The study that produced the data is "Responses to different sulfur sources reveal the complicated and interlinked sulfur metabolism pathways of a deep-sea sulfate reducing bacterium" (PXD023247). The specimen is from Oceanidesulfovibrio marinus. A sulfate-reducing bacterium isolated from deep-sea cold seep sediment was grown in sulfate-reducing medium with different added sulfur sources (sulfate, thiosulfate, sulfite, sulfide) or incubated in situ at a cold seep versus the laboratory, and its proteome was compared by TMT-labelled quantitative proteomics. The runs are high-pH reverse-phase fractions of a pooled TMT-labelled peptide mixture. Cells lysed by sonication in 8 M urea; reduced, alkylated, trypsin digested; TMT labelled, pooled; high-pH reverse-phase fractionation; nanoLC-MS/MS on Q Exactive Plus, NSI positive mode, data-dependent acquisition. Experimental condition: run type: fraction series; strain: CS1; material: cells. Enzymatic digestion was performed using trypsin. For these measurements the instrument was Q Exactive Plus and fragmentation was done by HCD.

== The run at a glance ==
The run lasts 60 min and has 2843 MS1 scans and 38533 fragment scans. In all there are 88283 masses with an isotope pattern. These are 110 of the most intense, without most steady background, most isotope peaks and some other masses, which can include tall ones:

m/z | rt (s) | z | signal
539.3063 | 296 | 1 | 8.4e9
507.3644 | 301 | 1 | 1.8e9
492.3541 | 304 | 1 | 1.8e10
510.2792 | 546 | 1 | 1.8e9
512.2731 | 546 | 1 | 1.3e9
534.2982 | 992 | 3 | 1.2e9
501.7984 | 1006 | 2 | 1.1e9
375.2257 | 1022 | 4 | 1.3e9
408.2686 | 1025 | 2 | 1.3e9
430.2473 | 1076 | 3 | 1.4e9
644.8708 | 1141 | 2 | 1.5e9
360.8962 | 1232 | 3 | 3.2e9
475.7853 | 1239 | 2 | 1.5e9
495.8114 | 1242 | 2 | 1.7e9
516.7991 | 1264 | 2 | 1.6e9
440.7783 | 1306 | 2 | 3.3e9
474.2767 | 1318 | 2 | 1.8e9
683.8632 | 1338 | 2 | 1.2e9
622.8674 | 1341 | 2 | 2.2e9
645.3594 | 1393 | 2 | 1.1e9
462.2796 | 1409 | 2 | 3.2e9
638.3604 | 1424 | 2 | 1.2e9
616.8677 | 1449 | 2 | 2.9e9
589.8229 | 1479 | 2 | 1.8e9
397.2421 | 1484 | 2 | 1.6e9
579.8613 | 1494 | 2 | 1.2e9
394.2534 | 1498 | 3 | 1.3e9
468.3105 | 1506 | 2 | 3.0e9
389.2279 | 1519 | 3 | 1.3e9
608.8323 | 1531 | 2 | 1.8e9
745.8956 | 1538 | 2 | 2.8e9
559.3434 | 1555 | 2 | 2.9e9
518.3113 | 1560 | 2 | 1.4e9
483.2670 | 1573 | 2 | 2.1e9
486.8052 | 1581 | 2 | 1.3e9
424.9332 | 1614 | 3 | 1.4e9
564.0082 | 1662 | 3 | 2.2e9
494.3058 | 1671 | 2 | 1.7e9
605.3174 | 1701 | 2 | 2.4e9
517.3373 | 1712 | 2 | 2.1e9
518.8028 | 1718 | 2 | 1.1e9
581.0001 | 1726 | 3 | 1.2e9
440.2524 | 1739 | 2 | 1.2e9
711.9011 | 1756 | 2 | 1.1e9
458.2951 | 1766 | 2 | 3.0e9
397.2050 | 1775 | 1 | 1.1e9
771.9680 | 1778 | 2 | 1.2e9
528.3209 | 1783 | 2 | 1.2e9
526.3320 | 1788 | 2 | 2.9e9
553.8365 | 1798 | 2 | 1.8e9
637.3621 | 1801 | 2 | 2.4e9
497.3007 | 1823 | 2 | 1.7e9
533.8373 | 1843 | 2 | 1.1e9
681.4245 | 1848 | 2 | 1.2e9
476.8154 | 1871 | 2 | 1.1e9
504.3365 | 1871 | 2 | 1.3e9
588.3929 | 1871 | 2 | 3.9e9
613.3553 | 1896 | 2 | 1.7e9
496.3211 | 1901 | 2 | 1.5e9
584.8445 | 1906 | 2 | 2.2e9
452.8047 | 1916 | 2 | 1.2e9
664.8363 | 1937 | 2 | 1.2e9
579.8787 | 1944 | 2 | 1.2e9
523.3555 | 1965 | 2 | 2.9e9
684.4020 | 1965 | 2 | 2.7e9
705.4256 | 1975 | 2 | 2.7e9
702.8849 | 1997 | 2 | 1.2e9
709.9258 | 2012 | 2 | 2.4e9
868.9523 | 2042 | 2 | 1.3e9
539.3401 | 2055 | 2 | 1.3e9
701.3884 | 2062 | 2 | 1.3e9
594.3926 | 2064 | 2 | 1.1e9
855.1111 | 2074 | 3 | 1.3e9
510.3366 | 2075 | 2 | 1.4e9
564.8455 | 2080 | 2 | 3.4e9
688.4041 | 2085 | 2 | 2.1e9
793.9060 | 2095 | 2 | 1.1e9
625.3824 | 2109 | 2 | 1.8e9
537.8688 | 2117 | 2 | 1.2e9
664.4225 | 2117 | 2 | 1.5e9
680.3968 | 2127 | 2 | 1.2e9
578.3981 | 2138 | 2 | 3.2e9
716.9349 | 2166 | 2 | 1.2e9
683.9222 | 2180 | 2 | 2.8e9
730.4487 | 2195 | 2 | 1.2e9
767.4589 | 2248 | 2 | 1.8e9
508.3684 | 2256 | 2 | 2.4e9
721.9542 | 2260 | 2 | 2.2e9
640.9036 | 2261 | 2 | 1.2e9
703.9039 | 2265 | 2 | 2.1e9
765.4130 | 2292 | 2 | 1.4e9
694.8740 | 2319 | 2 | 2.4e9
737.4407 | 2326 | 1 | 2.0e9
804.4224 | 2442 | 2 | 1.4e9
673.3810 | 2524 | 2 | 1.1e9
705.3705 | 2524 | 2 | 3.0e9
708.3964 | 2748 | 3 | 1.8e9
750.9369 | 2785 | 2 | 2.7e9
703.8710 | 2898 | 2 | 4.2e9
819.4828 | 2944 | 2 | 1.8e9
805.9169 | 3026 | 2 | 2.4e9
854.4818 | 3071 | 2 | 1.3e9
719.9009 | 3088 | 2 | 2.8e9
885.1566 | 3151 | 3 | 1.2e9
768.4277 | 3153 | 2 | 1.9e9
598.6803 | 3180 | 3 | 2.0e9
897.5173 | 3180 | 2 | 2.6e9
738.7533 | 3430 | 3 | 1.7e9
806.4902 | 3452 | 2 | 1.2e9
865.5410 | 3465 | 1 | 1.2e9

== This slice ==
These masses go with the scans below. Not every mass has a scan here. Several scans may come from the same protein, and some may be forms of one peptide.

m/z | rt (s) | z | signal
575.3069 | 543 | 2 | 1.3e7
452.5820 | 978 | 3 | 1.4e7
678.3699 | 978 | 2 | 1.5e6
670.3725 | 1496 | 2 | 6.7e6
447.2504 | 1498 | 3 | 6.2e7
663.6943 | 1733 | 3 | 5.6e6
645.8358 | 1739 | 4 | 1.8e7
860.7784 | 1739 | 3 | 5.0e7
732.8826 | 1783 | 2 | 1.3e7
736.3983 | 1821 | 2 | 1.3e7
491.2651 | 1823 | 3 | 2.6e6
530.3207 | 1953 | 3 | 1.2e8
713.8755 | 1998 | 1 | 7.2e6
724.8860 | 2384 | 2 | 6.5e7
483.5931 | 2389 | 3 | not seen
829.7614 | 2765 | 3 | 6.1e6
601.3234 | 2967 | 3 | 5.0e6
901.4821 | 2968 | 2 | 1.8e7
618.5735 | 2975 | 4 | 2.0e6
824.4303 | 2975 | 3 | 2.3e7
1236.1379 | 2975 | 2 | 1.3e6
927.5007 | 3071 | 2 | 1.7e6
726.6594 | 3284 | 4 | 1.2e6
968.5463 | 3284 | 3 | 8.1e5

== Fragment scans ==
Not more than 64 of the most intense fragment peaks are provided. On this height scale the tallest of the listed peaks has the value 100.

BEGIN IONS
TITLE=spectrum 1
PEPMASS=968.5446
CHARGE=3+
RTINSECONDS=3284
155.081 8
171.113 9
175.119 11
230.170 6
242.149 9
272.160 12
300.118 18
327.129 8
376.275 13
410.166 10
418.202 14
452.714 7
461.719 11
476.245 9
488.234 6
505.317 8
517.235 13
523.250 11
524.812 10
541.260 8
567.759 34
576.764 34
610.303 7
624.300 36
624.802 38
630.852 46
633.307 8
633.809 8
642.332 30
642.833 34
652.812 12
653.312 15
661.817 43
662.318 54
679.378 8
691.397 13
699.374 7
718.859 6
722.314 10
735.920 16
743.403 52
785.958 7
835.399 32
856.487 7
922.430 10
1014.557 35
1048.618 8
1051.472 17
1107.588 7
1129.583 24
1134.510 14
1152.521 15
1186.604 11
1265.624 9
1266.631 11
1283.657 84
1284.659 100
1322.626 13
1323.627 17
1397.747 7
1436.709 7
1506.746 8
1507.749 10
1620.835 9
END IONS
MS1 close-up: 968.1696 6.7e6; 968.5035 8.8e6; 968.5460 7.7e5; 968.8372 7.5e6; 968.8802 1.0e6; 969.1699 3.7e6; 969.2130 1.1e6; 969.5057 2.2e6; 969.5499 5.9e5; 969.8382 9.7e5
Fragment matches: {"376.275": "y1", "505.317": "y2", "691.397": "y3", "1107.588": "y7", "1048.618": "b6", "524.812": "b6²⁺", "630.852": "b8²⁺", "679.378": "b9²⁺", "735.920": "b10²⁺", "230.170": "tag ion"}
Sequence: (tmt)-K(tmt)EGGAFPDPIVNLDTSLWEK(tmt) - probable, 90%
Protein: Formate dehydrogenase-N subunit alpha (fdnG, A0A6P1ZH23)

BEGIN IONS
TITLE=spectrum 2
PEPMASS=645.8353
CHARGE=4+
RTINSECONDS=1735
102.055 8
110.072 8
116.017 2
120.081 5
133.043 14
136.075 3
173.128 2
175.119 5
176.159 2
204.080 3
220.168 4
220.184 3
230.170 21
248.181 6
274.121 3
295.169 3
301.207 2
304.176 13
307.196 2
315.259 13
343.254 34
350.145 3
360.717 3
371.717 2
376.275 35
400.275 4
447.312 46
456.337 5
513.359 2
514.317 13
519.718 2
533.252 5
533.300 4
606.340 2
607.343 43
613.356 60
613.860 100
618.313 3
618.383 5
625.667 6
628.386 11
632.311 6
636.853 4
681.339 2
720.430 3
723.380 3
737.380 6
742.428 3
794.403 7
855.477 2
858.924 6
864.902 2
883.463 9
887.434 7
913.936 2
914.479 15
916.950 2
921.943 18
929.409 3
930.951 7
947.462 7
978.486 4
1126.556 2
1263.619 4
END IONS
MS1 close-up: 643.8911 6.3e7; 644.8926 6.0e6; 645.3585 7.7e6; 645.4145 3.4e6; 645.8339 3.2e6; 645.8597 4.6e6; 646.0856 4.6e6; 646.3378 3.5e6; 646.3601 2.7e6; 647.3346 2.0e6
Fragment matches: {"376.275": "y1", "447.312": "y2", "607.343": "y3", "304.176": "y3²⁺", "720.430": "y4", "360.717": "y4²⁺", "301.207": "b1", "400.275": "b2", "514.317": "b3", "742.428": "b5", "914.479": "b7", "1126.556": "b9", "1263.619": "b10", "632.311": "b10²⁺", "737.380": "b12²⁺", "794.403": "b13²⁺", "858.924": "b14²⁺", "887.434": "b15²⁺", "930.951": "b16²⁺", "921.943": "b16-H2O²⁺", "978.486": "b17-H2O²⁺", "274.121": "LC(cam) internal", "350.145": "PDH internal", "102.055": "imm E", "110.072": "imm H", "133.043": "imm C(cam)", "230.170": "tag ion"}
Sequence: (tmt)-AVNVEGDPDHPINEGSLC(cam)AK(tmt) - secure, 99%
Protein: Formate dehydrogenase-N subunit alpha (fdnG, A0A6P1ZH23)

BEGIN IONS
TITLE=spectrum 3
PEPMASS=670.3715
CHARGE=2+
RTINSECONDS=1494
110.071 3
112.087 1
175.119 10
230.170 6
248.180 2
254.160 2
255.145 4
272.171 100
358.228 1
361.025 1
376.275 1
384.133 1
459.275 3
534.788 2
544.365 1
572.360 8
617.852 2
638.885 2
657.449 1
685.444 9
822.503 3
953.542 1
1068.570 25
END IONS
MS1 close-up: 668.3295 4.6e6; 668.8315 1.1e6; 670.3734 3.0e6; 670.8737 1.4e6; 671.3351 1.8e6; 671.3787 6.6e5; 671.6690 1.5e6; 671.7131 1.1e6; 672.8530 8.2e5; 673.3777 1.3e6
Fragment matches: {"175.119": "y1", "272.171": "y2", "358.228": "b2", "459.275": "b3", "572.360": "b4", "685.444": "b5", "822.503": "b6", "953.542": "b7", "1068.570": "b8", "534.788": "b8²⁺", "254.160": "y2-H2O", "255.145": "y2-NH3", "544.365": "a4", "657.449": "a5", "384.133": "HMD internal", "110.071": "imm H", "112.087": "imm R-NH3", "230.170": "tag ion"}
Sequence: (tmt)-GATLIHMDPR - secure, 99%
Protein: Formate dehydrogenase-N subunit alpha (fdnG, A0A6P1ZH23)

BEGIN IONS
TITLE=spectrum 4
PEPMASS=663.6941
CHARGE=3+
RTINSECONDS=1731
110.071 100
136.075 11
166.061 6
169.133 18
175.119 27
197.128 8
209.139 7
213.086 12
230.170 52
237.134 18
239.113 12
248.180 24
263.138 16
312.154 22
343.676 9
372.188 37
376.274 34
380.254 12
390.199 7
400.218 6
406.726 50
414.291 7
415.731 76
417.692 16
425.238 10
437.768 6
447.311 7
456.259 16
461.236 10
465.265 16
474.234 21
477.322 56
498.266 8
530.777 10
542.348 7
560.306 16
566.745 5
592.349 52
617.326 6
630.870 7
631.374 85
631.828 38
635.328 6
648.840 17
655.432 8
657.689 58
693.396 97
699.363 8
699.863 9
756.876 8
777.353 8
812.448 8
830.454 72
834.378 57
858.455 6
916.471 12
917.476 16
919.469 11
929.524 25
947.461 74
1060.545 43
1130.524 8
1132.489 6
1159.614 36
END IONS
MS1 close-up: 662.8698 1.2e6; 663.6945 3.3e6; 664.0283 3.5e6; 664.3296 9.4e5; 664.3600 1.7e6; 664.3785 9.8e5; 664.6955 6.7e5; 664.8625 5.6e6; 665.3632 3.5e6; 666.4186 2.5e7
Fragment matches: {"376.274": "y1", "477.322": "y2", "592.349": "y3", "693.396": "y4", "830.454": "y5", "415.731": "y5²⁺", "929.524": "y6", "465.265": "y6²⁺", "390.199": "b1", "461.236": "b2", "560.306": "b3", "617.326": "b4", "777.353": "b5", "834.378": "b6", "947.461": "b7", "1060.545": "b8", "1159.614": "b9", "648.840": "b10²⁺", "699.363": "b11²⁺", "756.876": "b12²⁺", "812.448": "y5-H2O", "406.726": "y5-H2O²⁺", "456.259": "y6-H2O²⁺", "919.469": "a7", "657.689": "prec-H2O³⁺", "209.139": "VH-CO internal", "237.134": "VH internal", "239.113": "HT internal", "110.071": "imm H", "230.170": "tag ion", "699.863": "b11²⁺ iso1"}
Sequence: (tmt)-C(cam)AVGC(cam)GLIVHTDTK(tmt) - secure, 99%
Protein: Formate dehydrogenase-N subunit alpha (fdnG, A0A6P1ZH23)

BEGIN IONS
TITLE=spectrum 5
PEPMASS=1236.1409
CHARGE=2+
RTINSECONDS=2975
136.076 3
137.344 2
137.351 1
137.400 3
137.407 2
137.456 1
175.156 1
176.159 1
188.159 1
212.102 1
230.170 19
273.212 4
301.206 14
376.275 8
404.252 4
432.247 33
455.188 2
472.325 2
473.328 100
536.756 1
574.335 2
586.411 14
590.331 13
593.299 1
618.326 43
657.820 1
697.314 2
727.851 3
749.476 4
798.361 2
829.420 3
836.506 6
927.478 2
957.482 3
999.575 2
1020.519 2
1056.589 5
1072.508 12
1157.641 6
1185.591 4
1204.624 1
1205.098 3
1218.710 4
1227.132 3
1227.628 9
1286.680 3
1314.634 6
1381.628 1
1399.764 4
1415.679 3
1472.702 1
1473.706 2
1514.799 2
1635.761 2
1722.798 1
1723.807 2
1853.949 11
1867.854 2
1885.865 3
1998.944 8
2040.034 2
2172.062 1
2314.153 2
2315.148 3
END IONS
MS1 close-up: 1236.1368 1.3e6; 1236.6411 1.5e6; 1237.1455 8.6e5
Fragment matches: {"376.275": "y1", "473.328": "y2", "586.411": "y3", "749.476": "y4", "836.506": "y5", "999.575": "y6", "1056.589": "y7", "1157.641": "y8", "1286.680": "y9", "1399.764": "y10", "1514.799": "y11", "1853.949": "y14", "927.478": "y14²⁺", "2040.034": "y15", "1020.519": "y15²⁺", "301.206": "b1", "432.247": "b2", "618.326": "b3", "829.420": "b5", "957.482": "b6", "1072.508": "b7", "1185.591": "b8", "1314.634": "b9", "1415.679": "b10", "1472.702": "b11", "1635.761": "b12", "1722.798": "b13", "1885.865": "b14", "1998.944": "b15", "1867.854": "b14-H2O", "273.212": "a1", "404.252": "a2", "590.331": "a3", "1227.132": "prec-H2O²⁺", "1227.628": "prec-NH3²⁺", "212.102": "PN internal", "455.188": "PNQD internal", "697.314": "PNQDLE internal", "136.076": "imm Y", "230.170": "tag ion", "1473.706": "b11 iso1", "1723.807": "b13 iso1"}
Sequence: (tmt)-AMWPNQDLETGYSYLPK(tmt) - secure, 99%
Protein: Formate dehydrogenase-N subunit alpha (fdnG, A0A6P1ZH23)

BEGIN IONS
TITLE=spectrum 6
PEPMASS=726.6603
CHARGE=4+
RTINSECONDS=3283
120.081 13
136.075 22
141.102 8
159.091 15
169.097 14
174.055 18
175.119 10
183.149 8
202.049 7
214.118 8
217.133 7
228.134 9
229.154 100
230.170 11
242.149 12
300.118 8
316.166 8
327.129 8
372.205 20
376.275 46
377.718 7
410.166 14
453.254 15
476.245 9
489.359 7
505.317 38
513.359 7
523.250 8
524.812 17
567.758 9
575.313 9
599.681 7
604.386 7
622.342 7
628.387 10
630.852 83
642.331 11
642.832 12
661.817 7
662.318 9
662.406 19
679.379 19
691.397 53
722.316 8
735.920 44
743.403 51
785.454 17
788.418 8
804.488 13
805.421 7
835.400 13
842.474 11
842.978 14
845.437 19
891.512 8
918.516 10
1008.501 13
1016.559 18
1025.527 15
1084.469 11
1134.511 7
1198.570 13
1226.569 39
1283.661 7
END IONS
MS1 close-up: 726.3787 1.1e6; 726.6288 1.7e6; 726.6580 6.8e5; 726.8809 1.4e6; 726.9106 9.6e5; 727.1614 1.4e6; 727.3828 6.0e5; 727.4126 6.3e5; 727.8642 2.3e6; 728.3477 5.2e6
The same neutral mass as scan 1, at another charge and at about the same time. The peaks in common include that scan's b6²⁺, b8²⁺, b9²⁺, b10²⁺, y1, y2 and y3.
Fragment matches: {"376.275": "y1", "505.317": "y2", "691.397": "y3", "891.512": "y5", "524.812": "b6²⁺", "630.852": "b8²⁺", "679.379": "b9²⁺", "735.920": "b10²⁺", "785.454": "b11²⁺", "842.474": "b12²⁺", "622.342": "b8-NH3²⁺", "316.166": "AFP internal", "120.081": "imm F", "159.091": "imm W", "230.170": "tag ion", "842.978": "b12²⁺ iso1"}
Sequence: (tmt)-K(tmt)EGGAFPDPIVNLDTSLWEK(tmt) - secure, 99%
Protein: Formate dehydrogenase-N subunit alpha (fdnG, A0A6P1ZH23)

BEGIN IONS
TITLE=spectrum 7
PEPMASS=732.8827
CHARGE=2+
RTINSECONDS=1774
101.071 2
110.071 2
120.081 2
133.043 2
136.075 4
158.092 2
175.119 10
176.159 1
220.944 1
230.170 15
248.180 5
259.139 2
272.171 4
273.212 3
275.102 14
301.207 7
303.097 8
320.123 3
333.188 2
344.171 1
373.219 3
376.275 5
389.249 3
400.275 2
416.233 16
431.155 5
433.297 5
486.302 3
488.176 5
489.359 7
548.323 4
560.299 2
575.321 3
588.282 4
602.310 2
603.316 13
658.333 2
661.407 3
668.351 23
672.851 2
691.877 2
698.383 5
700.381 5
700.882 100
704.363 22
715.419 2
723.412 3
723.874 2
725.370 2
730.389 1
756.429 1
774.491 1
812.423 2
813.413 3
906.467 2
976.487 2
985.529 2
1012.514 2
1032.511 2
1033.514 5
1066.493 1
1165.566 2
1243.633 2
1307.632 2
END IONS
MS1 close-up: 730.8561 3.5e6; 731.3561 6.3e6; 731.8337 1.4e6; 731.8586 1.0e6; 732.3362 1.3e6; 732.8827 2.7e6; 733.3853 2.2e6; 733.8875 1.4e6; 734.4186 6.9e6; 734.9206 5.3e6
Fragment matches: {"175.119": "y1", "389.249": "y3", "301.207": "b1", "416.233": "b2", "588.282": "b4", "158.092": "y1-NH3", "259.139": "y2-NH3", "985.529": "y9-CH4SO", "1012.514": "b8-CH4SO", "273.212": "a1", "700.882": "prec-CH4SO²⁺", "723.874": "prec-H2O²⁺", "230.170": "tag ion"}
Sequence: (tmt)-ADGDM(ox)IVELTR - probable, 90%
Protein: Formate dehydrogenase-N subunit alpha (fdnG, A0A6P1ZH23)

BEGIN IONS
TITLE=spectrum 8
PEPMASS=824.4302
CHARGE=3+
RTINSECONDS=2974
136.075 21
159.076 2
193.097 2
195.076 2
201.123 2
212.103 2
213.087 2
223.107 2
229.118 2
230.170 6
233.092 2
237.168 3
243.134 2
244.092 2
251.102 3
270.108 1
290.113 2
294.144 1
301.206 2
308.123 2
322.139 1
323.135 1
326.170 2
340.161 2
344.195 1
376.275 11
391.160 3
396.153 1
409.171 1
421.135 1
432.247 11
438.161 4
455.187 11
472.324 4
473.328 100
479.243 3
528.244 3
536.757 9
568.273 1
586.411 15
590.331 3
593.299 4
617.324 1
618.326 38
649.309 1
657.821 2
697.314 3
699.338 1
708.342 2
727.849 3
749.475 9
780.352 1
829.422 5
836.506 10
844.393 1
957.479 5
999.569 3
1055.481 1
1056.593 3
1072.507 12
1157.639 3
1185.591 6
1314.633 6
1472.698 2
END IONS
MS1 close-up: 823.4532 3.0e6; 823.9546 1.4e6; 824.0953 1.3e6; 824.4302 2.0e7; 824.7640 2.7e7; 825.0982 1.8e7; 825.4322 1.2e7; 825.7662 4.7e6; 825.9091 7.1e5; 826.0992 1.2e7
Same neutral mass as scan 5, at another charge and at about the same time. The peaks in common include that scan's y1, y2, y3, y4, y5, y6, y7 and y8.
Fragment matches: {"376.275": "y1", "473.328": "y2", "237.168": "y2²⁺", "586.411": "y3", "749.475": "y4", "836.506": "y5", "999.569": "y6", "1056.593": "y7", "1157.639": "y8", "301.206": "b1", "432.247": "b2", "618.326": "b3", "829.422": "b5", "957.479": "b6", "1072.507": "b7", "1185.591": "b8", "1314.633": "b9", "1472.698": "b11", "1055.481": "b7-NH3", "590.331": "a3", "159.076": "TG internal", "201.123": "DL-CO internal", "212.103": "PN internal", "223.107": "YS-CO internal", "229.118": "DL internal", "233.092": "YS-H2O internal", "243.134": "LE internal", "244.092": "QD internal", "251.102": "YS internal", "290.113": "GYS-H2O internal", "308.123": "GYS internal", "322.139": "TGY internal", "340.161": "PNQ internal", "409.171": "TGYS internal", "455.187": "PNQD internal", "568.273": "PNQDL internal", "697.314": "PNQDLE internal", "136.075": "imm Y", "230.170": "tag ion"}
Sequence: (tmt)-AMWPNQDLETGYSYLPK(tmt) - secure, 99%
Protein: Formate dehydrogenase-N subunit alpha (fdnG, A0A6P1ZH23)

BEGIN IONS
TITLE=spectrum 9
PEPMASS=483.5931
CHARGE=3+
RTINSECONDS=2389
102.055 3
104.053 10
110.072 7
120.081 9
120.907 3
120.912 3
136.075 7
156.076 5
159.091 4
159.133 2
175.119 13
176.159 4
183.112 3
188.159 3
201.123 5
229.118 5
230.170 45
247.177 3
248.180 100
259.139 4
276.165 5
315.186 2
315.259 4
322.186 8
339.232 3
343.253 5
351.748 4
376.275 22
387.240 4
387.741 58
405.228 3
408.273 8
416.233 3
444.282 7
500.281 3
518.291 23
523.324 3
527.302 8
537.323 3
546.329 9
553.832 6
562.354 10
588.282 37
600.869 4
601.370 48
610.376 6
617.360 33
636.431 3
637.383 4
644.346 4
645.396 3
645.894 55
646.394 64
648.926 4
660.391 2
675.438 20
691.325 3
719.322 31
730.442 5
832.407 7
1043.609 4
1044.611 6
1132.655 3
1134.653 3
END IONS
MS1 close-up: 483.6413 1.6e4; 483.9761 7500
Compared with scan 7, this peptide measures about 15.99 Da lighter. Recurring here: scan 7's b2, b4 and y1.
Fragment matches: {"175.119": "y1", "276.165": "y2", "518.291": "y4", "617.360": "y5", "730.442": "y6", "416.233": "b2", "588.282": "b4", "719.322": "b5", "832.407": "b6", "259.139": "y2-NH3", "500.281": "y4-H2O", "691.325": "a5", "102.055": "imm E", "104.053": "imm M", "230.170": "tag ion"}
Sequence: (tmt)-ADGDMIVELTR - secure, 99%
Protein: Formate dehydrogenase-N subunit alpha (fdnG, A0A6P1ZH23)

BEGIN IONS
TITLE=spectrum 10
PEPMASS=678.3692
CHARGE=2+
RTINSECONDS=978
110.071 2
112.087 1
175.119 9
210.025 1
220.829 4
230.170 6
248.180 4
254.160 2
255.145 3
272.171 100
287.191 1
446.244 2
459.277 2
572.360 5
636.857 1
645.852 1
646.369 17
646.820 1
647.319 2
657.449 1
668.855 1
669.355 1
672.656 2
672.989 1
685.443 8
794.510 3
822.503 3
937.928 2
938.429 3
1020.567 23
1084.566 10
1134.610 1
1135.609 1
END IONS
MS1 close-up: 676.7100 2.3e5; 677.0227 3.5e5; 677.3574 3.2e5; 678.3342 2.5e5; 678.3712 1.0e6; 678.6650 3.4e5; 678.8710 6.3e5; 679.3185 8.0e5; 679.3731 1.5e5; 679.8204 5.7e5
Relative to scan 3, the neutral mass is about 16.00 Da heavier. Recurring here: scan 3's b3, b4, b5, b6, y1 and y2. Shifted by that mass: scan 3's b8 to 1084.566.
Fragment matches: {"175.119": "y1", "272.171": "y2", "287.191": "b1", "459.277": "b3", "572.360": "b4", "685.443": "b5", "822.503": "b6", "1084.566": "b8", "254.160": "y2-H2O", "255.145": "y2-NH3", "1020.567": "b8-CH4SO", "657.449": "a5", "794.510": "a6", "646.369": "prec-CH4SO²⁺", "110.071": "imm H", "112.087": "imm R-NH3", "230.170": "tag ion"}
Sequence: (tmt)-GATLIHM(ox)DPR - secure, 99%
Protein: Formate dehydrogenase-N subunit alpha (fdnG, A0A6P1ZH23)

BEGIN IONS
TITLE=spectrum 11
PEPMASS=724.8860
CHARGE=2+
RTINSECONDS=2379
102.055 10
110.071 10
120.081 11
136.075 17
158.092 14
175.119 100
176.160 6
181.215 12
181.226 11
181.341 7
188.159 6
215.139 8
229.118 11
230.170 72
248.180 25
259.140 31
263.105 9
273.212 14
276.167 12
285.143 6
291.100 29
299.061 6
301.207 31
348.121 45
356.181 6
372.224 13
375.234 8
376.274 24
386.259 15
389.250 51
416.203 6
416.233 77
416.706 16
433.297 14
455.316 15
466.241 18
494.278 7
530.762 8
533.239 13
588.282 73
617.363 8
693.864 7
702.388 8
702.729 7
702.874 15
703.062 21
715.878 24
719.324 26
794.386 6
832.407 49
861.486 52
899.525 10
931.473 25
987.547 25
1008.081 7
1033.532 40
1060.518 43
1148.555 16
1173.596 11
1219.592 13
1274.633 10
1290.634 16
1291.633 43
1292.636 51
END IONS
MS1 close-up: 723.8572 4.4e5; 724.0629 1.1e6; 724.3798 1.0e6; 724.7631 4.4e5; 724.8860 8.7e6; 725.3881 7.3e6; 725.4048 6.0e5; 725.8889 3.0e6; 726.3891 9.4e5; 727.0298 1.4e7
The same neutral mass as scan 9, in a different charge state and at about the same time. Recurring here: scan 9's b2, b4, b5, b6, y1, y2 and y5.
Fragment matches: {"175.119": "y1", "276.167": "y2", "389.250": "y3", "617.363": "y5", "861.486": "y7", "1033.532": "y9", "1148.555": "y10", "301.207": "b1", "416.233": "b2", "588.282": "b4", "719.324": "b5", "832.407": "b6", "931.473": "b7", "1060.518": "b8", "1173.596": "b9", "158.092": "y1-NH3", "259.140": "y2-NH3", "372.224": "y3-NH3", "273.212": "a1", "715.878": "prec-H2O²⁺", "215.139": "LT internal", "229.118": "VE internal", "102.055": "imm E", "230.170": "tag ion"}
Sequence: (tmt)-ADGDMIVELTR - secure, 99%
Protein: Formate dehydrogenase-N subunit alpha (fdnG, A0A6P1ZH23)

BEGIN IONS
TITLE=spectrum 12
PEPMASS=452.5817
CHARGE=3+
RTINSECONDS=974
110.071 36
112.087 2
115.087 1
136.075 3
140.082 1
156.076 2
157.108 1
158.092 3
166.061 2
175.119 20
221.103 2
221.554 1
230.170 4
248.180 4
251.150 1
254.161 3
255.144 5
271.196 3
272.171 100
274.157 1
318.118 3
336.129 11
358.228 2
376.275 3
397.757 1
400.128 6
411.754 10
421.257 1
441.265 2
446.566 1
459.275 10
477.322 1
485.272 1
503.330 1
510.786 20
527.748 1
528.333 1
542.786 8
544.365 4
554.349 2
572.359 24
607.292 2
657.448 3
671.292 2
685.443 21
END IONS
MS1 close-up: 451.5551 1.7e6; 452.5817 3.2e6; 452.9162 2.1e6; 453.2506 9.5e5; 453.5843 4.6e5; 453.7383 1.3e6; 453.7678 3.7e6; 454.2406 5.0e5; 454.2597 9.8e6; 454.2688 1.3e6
Same neutral mass as scan 10, in a different charge state and at about the same time. The peaks in common include that scan's b3, b4, b5, y1 and y2.
Fragment matches: {"175.119": "y1", "272.171": "y2", "671.292": "y5", "358.228": "b2", "459.275": "b3", "572.359": "b4", "685.443": "b5", "411.754": "b6²⁺", "485.272": "b7²⁺", "542.786": "b8²⁺", "157.108": "y1-H2O", "158.092": "y1-NH3", "254.161": "y2-H2O", "255.144": "y2-NH3", "607.292": "y5-CH4SO", "441.265": "b3-H2O", "554.349": "b4-H2O", "544.365": "a4", "657.448": "a5", "251.150": "IH internal", "400.128": "HM(ox)D internal", "110.071": "imm H", "112.087": "imm R-NH3", "230.170": "tag ion"}
Sequence: (tmt)-GATLIHM(ox)DPR - secure, 99%
Protein: Formate dehydrogenase-N subunit alpha (fdnG, A0A6P1ZH23)

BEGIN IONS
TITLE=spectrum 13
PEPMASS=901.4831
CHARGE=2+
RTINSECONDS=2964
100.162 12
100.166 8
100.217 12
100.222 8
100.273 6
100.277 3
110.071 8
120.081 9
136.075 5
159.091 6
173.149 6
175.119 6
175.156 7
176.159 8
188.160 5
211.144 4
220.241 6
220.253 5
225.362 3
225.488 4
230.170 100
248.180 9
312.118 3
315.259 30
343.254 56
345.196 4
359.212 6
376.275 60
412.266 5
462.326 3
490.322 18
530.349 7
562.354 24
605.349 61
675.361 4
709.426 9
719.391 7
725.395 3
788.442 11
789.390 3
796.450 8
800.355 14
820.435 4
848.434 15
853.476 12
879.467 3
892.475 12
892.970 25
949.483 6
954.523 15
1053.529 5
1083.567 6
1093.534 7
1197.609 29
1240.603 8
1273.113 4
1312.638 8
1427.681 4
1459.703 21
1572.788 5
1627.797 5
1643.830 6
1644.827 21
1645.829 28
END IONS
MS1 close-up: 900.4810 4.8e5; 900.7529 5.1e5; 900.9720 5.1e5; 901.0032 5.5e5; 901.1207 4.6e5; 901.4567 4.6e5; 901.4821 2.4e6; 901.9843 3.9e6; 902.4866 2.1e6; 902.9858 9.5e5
Fragment matches: {"376.275": "y1", "562.354": "y2", "709.426": "y3", "796.450": "y4", "853.476": "y5", "954.523": "y6", "1083.567": "y7", "1197.609": "y8", "1312.638": "y9", "1459.703": "y10", "343.254": "b1", "490.322": "b2", "605.349": "b3", "719.391": "b4", "848.434": "b5", "949.483": "b6", "1093.534": "b8", "1240.603": "b9", "315.259": "a1", "462.326": "a2", "820.435": "a5", "892.475": "prec-H2O²⁺", "892.970": "prec-NH3²⁺", "120.081": "imm F", "159.091": "imm W", "230.170": "tag ion"}
Sequence: (tmt)-IFDNETGSFWK(tmt) - secure, 99%
Protein: Formate dehydrogenase-N subunit alpha (fdnG, A0A6P1ZH23)

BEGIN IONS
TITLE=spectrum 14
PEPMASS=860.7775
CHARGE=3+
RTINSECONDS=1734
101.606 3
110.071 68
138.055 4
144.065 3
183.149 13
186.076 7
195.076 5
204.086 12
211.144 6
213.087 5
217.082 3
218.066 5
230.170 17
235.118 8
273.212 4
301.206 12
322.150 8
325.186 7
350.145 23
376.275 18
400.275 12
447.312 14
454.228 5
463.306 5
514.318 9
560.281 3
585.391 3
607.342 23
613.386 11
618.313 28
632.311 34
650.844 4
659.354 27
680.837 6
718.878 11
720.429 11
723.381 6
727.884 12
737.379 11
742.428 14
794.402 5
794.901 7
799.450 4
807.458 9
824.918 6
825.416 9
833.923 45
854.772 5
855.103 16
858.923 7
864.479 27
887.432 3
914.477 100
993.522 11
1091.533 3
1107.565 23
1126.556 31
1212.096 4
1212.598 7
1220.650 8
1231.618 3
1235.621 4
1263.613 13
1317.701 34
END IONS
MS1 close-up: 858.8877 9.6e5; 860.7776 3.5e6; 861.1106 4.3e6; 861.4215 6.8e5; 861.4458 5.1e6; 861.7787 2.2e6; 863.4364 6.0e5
Same neutral mass as scan 2, at another charge and at about the same time. The peaks in common include that scan's b12²⁺, b13²⁺, b14²⁺, b15²⁺, y1, y2, y3 and y4.
Fragment matches: {"376.275": "y1", "447.312": "y2", "607.342": "y3", "720.429": "y4", "807.458": "y5", "864.479": "y6", "993.522": "y7", "1107.565": "y8", "1220.650": "y9", "1317.701": "y10", "659.354": "y10²⁺", "727.884": "y11²⁺", "833.923": "y13²⁺", "301.206": "b1", "400.275": "b2", "514.318": "b3", "613.386": "b4", "742.428": "b5", "799.450": "b6", "914.477": "b7", "1126.556": "b9", "1263.613": "b10", "632.311": "b10²⁺", "680.837": "b11²⁺", "737.379": "b12²⁺", "794.402": "b13²⁺", "858.923": "b14²⁺", "887.432": "b15²⁺", "650.844": "y10-NH3²⁺", "718.878": "y11-H2O²⁺", "824.918": "y13-H2O²⁺", "825.416": "y13-NH3²⁺", "273.212": "a1", "585.391": "a4", "1235.621": "a10", "854.772": "prec-H2O³⁺", "855.103": "prec-NH3³⁺", "183.149": "PI-CO internal", "211.144": "PI internal", "213.087": "DP internal", "235.118": "HP internal", "325.186": "PIN internal", "350.145": "PDH internal", "454.228": "PINE internal", "560.281": "PDHPI internal", "110.071": "imm H", "230.170": "tag ion", "794.901": "b13²⁺ iso1"}
Sequence: (tmt)-AVNVEGDPDHPINEGSLC(cam)AK(tmt) - secure, 99%
Protein: Formate dehydrogenase-N subunit alpha (fdnG, A0A6P1ZH23)

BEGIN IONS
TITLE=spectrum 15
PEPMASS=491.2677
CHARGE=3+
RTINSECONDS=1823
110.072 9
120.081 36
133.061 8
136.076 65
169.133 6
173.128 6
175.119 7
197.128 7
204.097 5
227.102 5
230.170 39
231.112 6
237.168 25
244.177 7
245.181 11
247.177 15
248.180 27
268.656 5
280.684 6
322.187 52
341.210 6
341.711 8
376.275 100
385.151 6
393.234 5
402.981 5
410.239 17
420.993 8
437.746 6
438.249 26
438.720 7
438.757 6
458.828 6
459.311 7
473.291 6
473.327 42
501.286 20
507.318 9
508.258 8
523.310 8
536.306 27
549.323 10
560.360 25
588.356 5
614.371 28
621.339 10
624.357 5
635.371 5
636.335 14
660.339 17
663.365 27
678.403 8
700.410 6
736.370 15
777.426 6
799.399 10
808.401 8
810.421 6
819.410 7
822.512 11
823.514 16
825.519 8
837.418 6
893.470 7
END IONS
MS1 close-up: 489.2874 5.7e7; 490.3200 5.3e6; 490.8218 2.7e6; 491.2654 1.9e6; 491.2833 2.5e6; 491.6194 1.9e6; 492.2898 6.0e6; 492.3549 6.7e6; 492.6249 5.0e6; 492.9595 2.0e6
Fragment matches: {"376.275": "y1", "536.306": "y2", "268.656": "y2²⁺", "635.371": "y3", "393.234": "b1", "508.258": "b2", "621.339": "b3", "736.370": "b4", "837.418": "b5", "819.410": "b5-H2O", "136.076": "imm Y", "230.170": "tag ion"}
Sequence: (tmt)-YDLDTVC(cam)K(tmt) - secure, 99%
Protein: Formate dehydrogenase-N subunit alpha (fdnG, A0A6P1ZH23)

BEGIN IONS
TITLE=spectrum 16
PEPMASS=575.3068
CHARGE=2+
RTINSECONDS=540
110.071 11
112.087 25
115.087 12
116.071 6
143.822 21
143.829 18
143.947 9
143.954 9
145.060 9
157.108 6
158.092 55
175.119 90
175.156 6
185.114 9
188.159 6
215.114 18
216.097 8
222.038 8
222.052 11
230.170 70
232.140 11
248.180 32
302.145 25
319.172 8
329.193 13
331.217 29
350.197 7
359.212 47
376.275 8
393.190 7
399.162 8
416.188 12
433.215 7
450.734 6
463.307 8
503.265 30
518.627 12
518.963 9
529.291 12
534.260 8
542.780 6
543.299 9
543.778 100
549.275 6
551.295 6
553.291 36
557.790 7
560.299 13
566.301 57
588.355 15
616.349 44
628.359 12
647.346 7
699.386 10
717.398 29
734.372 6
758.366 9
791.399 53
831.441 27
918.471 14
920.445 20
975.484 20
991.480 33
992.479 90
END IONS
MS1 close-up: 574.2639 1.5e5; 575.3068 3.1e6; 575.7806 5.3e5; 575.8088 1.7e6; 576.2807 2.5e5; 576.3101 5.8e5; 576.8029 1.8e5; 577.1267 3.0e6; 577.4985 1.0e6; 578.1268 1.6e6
Fragment matches: {"175.119": "y1", "232.140": "y2", "319.172": "y3", "433.215": "y4", "534.260": "y5", "647.346": "y6", "734.372": "y7", "791.399": "y8", "359.212": "b1", "503.265": "b3", "616.349": "b4", "717.398": "b5", "831.441": "b6", "918.471": "b7", "975.484": "b8", "157.108": "y1-H2O", "158.092": "y1-NH3", "215.114": "y2-NH3", "302.145": "y3-NH3", "416.188": "y4-NH3", "699.386": "b5-H2O", "331.217": "a1", "588.355": "a4", "566.301": "prec-H2O²⁺", "145.060": "GS internal", "216.097": "TN internal", "112.087": "imm R-NH3", "230.170": "tag ion"}
Sequence: (tmt)-EGSITNSGR - secure, 99%
Protein: Formate dehydrogenase-N subunit alpha (fdnG, A0A6P1ZH23)

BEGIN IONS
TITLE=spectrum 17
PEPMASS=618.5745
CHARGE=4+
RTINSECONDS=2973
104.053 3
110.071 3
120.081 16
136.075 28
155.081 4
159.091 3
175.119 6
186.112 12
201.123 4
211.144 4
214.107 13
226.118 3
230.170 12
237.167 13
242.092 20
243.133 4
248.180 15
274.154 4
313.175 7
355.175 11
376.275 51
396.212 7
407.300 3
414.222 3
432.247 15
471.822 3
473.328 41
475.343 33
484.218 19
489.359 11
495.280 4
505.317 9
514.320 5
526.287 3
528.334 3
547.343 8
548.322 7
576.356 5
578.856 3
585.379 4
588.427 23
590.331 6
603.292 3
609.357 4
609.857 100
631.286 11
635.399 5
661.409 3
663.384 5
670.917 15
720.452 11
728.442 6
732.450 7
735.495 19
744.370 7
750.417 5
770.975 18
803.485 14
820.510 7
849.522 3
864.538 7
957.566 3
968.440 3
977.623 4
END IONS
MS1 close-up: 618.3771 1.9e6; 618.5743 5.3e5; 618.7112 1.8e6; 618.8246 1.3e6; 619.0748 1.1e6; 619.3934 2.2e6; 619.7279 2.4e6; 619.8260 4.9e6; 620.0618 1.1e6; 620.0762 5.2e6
Same neutral mass as scan 8, at another charge and at about the same time. The peaks in common include that scan's b2, y1, y2 and y2²⁺.
Fragment matches: {"376.275": "y1", "473.328": "y2", "237.167": "y2²⁺", "432.247": "b2", "732.450": "y4-NH3", "590.331": "a3", "104.053": "imm M", "136.075": "imm Y", "159.091": "imm W", "230.170": "tag ion"}
Sequence: (tmt)-AMWPNQDLETGYSYLPK(tmt) - uncertain, 60%
Protein: Formate dehydrogenase-N subunit alpha (fdnG, A0A6P1ZH23), if the peptide is right
Likely also present: (tmt)-ELIFAPGFSSAEK(tmt), 3+, precursor 618.69. Ions: y2 505.317, y3 576.356, b3 585.379, y4 663.384, y5 750.417, b5 803.485, b7 957.566

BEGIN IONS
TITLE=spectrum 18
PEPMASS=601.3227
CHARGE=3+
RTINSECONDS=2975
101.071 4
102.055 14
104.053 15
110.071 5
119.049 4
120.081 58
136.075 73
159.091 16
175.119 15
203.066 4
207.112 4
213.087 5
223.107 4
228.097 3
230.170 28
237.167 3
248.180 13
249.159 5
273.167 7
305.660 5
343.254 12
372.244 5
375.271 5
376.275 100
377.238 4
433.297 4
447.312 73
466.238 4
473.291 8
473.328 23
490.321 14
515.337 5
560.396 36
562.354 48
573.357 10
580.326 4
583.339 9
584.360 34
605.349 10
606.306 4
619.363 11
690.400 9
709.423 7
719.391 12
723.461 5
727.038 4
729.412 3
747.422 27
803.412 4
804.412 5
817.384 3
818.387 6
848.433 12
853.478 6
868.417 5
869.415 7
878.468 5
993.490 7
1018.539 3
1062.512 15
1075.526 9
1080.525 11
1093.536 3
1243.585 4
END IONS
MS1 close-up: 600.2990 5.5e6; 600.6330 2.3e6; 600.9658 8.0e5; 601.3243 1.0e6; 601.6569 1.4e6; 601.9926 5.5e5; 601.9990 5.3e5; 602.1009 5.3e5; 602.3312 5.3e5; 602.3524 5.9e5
Same neutral mass as scan 13, at another charge and at about the same time. The peaks in common include scan 13's b3, b4, b5, b8, y1, y2, y3 and y5.
Fragment matches: {"376.275": "y1", "562.354": "y2", "709.423": "y3", "853.478": "y5", "343.254": "b1", "490.321": "b2", "605.349": "b3", "719.391": "b4", "848.433": "b5", "1093.536": "b8", "273.167": "y2-NH3²⁺", "1075.526": "b8-H2O", "102.055": "imm E", "120.081": "imm F", "159.091": "imm W", "230.170": "tag ion"}
Sequence: (tmt)-IFDNETGSFWK(tmt) - secure, 99%
Protein: Formate dehydrogenase-N subunit alpha (fdnG, A0A6P1ZH23)

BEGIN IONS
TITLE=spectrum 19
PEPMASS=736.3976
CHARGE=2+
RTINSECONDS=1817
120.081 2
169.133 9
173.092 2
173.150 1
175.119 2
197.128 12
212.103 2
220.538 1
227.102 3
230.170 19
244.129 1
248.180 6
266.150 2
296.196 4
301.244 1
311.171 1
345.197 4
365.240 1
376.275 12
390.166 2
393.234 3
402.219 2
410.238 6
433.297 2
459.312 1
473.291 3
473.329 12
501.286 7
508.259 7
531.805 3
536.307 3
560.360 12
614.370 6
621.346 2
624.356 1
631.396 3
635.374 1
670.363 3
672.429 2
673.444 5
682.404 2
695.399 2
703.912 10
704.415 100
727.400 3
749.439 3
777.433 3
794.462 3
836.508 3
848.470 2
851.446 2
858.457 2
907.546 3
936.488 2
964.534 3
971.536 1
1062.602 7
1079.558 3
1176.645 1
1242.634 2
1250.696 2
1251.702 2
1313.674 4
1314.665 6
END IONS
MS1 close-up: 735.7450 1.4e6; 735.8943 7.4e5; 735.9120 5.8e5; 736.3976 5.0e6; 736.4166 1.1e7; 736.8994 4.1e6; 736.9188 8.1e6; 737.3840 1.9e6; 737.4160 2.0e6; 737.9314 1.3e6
Same neutral mass as scan 15, in a different charge state and at about the same time. Recurring here: that scan's b1, b2, b3, y1, y2 and y3.
Fragment matches: {"376.275": "y1", "536.307": "y2", "635.374": "y3", "851.446": "y5", "964.534": "y6", "1079.558": "y7", "393.234": "b1", "508.259": "b2", "621.346": "b3", "936.488": "b6", "365.240": "a1", "230.170": "tag ion"}
Sequence: (tmt)-YDLDTVC(cam)K(tmt) - probable, 90%
Protein: Formate dehydrogenase-N subunit alpha (fdnG, A0A6P1ZH23)
Likely also present: (tmt)-DGVIYATM(ox)K(tmt), 2+, precursor 736.42. Ions: b2 402.219, b3 501.286, b4 614.370, y3 624.356, y4 695.399, b5 777.433, b6 848.470, y5 858.457, y6 971.536

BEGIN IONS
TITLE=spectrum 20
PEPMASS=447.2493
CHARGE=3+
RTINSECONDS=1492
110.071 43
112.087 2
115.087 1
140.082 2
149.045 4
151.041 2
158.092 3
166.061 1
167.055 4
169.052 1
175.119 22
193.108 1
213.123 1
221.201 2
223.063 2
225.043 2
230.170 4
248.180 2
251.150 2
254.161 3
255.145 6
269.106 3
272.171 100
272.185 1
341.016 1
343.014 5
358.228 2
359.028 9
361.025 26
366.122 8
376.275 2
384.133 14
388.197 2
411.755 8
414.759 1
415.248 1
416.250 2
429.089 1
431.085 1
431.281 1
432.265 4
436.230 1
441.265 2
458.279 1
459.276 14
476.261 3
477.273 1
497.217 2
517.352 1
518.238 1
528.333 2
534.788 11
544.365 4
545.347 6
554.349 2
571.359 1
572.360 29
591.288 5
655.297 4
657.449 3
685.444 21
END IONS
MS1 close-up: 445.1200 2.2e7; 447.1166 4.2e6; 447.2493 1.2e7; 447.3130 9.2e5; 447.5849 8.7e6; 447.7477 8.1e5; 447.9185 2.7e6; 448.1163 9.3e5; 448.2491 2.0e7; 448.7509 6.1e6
The same neutral mass as scan 3, at another charge and at about the same time. Shared peaks include that scan's b2, b3, b4, b5, b8²⁺, y1 and y2.
Fragment matches: {"175.119": "y1", "272.171": "y2", "518.238": "y4", "655.297": "y5", "358.228": "b2", "459.276": "b3", "572.360": "b4", "685.444": "b5", "411.755": "b6²⁺", "477.273": "b7²⁺", "534.788": "b8²⁺", "158.092": "y1-NH3", "254.161": "y2-H2O", "255.145": "y2-NH3", "441.265": "b3-H2O", "554.349": "b4-H2O", "431.281": "a3", "544.365": "a4", "657.449": "a5", "251.150": "IH internal", "269.106": "HM internal", "384.133": "HMD internal", "497.217": "IHMD internal", "110.071": "imm H", "112.087": "imm R-NH3", "230.170": "tag ion"}
Sequence: (tmt)-GATLIHMDPR - secure, 99%
Protein: Formate dehydrogenase-N subunit alpha (fdnG, A0A6P1ZH23)

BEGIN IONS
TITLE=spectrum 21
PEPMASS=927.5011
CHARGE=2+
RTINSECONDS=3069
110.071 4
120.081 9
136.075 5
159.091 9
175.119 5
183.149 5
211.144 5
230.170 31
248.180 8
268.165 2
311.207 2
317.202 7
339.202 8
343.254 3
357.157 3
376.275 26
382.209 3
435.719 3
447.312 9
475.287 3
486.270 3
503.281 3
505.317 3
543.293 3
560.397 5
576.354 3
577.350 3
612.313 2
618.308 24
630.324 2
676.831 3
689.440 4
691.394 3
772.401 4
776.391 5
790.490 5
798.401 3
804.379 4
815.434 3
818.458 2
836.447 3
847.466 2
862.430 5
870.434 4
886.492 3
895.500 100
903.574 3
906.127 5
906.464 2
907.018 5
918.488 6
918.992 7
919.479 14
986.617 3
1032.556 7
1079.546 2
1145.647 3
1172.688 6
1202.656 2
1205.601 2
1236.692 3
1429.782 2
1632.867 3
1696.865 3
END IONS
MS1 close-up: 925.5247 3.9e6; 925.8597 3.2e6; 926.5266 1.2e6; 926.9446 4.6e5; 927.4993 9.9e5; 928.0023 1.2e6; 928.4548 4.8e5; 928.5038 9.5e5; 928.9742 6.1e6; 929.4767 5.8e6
Fragment matches: {"376.275": "y1", "447.312": "y2", "560.397": "y3", "689.440": "y4", "790.490": "y5", "903.574": "y6", "1236.692": "y8", "317.202": "b1", "503.281": "b2", "618.308": "b3", "1172.688": "y8-CH4SO", "475.287": "a2", "895.500": "prec-CH4SO²⁺", "918.488": "prec-H2O²⁺", "159.091": "imm W", "230.170": "tag ion", "918.992": "prec-H2O²⁺ iso1"}
Sequence: (tmt)-SWDWM(ox)ITEIAK(tmt) - secure, 99%
Protein: Formate dehydrogenase-N subunit alpha (fdnG, A0A6P1ZH23)

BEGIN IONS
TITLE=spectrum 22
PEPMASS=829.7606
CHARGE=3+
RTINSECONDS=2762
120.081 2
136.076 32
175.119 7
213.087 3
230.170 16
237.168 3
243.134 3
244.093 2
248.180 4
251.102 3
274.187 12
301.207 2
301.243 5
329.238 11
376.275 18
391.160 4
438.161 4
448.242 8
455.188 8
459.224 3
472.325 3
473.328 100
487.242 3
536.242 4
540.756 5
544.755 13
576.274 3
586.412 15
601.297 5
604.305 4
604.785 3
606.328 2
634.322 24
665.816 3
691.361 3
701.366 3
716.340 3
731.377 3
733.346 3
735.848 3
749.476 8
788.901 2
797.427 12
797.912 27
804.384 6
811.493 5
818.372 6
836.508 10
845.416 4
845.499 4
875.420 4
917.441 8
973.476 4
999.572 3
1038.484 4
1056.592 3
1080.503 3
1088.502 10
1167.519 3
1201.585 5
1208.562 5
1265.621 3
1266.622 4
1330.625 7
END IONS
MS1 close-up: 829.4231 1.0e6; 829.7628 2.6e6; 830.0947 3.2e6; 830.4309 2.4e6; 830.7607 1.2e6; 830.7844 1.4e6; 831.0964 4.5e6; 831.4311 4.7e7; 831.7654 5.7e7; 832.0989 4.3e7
Compared with scan 8, the neutral mass is about 15.99 Da heavier. The peaks in common include that scan's y1, y2, y2²⁺, y3, y4, y5, y6 and y7. Moved by the same mass: scan 8's b2 to 448.242, b3 to 634.322, b5 to 845.416, b6 to 973.476, b7 to 1088.502.
Fragment matches: {"376.275": "y1", "473.328": "y2", "237.168": "y2²⁺", "586.412": "y3", "749.476": "y4", "836.508": "y5", "999.572": "y6", "1056.592": "y7", "301.207": "b1", "448.242": "b2", "634.322": "b3", "731.377": "b4", "845.416": "b5", "973.476": "b6", "1088.502": "b7", "1201.585": "b8", "1330.625": "b9", "1266.622": "b9-CH4SO", "606.328": "a3", "243.134": "LE internal", "244.093": "QD internal", "251.102": "YS internal", "455.188": "PNQD internal", "136.076": "imm Y", "230.170": "tag ion"}
Sequence: (tmt)-AM(ox)WPNQDLETGYSYLPK(tmt) - secure, 99%
Protein: Formate dehydrogenase-N subunit alpha (fdnG, A0A6P1ZH23)
Likely also present: (tmt)-ENTEDVYAGIEYAAESAEAAR, 3+, precursor 830.06. Ions: y1 175.119, y6 604.305, y7 733.346, y8 804.384, b5 818.372, y9 875.420, b6 917.441, y10 1038.484, b7 1080.503, y11 1167.519, b9 1208.562

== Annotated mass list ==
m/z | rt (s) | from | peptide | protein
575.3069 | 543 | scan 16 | (tmt)-EGSITNSGR | fdnG
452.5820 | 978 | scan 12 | (tmt)-GATLIHM(ox)DPR | fdnG
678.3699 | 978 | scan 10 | (tmt)-GATLIHM(ox)DPR | fdnG
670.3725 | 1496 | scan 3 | (tmt)-GATLIHMDPR | fdnG
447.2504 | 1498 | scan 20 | (tmt)-GATLIHMDPR | fdnG
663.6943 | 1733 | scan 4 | (tmt)-C(cam)AVGC(cam)GLIVHTDTK(tmt) | fdnG
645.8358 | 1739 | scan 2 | (tmt)-AVNVEGDPDHPINEGSLC(cam)AK(tmt) | fdnG
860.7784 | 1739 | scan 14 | (tmt)-AVNVEGDPDHPINEGSLC(cam)AK(tmt) | fdnG
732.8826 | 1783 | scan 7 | (tmt)-ADGDM(ox)IVELTR | fdnG
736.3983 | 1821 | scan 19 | (tmt)-YDLDTVC(cam)K(tmt) | fdnG
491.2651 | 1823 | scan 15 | (tmt)-YDLDTVC(cam)K(tmt) | fdnG
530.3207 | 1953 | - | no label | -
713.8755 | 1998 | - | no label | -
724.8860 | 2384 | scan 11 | (tmt)-ADGDMIVELTR | fdnG
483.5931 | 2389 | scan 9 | (tmt)-ADGDMIVELTR | fdnG
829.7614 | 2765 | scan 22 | (tmt)-AM(ox)WPNQDLETGYSYLPK(tmt) | fdnG
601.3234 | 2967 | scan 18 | (tmt)-IFDNETGSFWK(tmt) | fdnG
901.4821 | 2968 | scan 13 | (tmt)-IFDNETGSFWK(tmt) | fdnG
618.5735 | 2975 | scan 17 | (tmt)-AMWPNQDLETGYSYLPK(tmt) (uncertain) | fdnG, if the peptide is right
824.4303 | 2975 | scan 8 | (tmt)-AMWPNQDLETGYSYLPK(tmt) | fdnG
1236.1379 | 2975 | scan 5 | (tmt)-AMWPNQDLETGYSYLPK(tmt) | fdnG
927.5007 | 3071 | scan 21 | (tmt)-SWDWM(ox)ITEIAK(tmt) | fdnG
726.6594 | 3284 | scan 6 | (tmt)-K(tmt)EGGAFPDPIVNLDTSLWEK(tmt) | fdnG
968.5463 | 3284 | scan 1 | (tmt)-K(tmt)EGGAFPDPIVNLDTSLWEK(tmt) | fdnG

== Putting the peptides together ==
- Scans 1, 2, 3, 4, 5, 6, 7, 8, 9, 10, 11, 12, 13, 14, 15, 16, 18, 19, 20, 21 and 22: 10 peptides of Formate dehydrogenase-N subunit alpha (fdnG, A0A6P1ZH23). These scans cover residues 55-68, 72-91, 122-132, 248-257, 367-374, 507-523, 579-589, 614-622, 639-649 and 657-676 of its 1004 residues. Scan 17 may belong here too.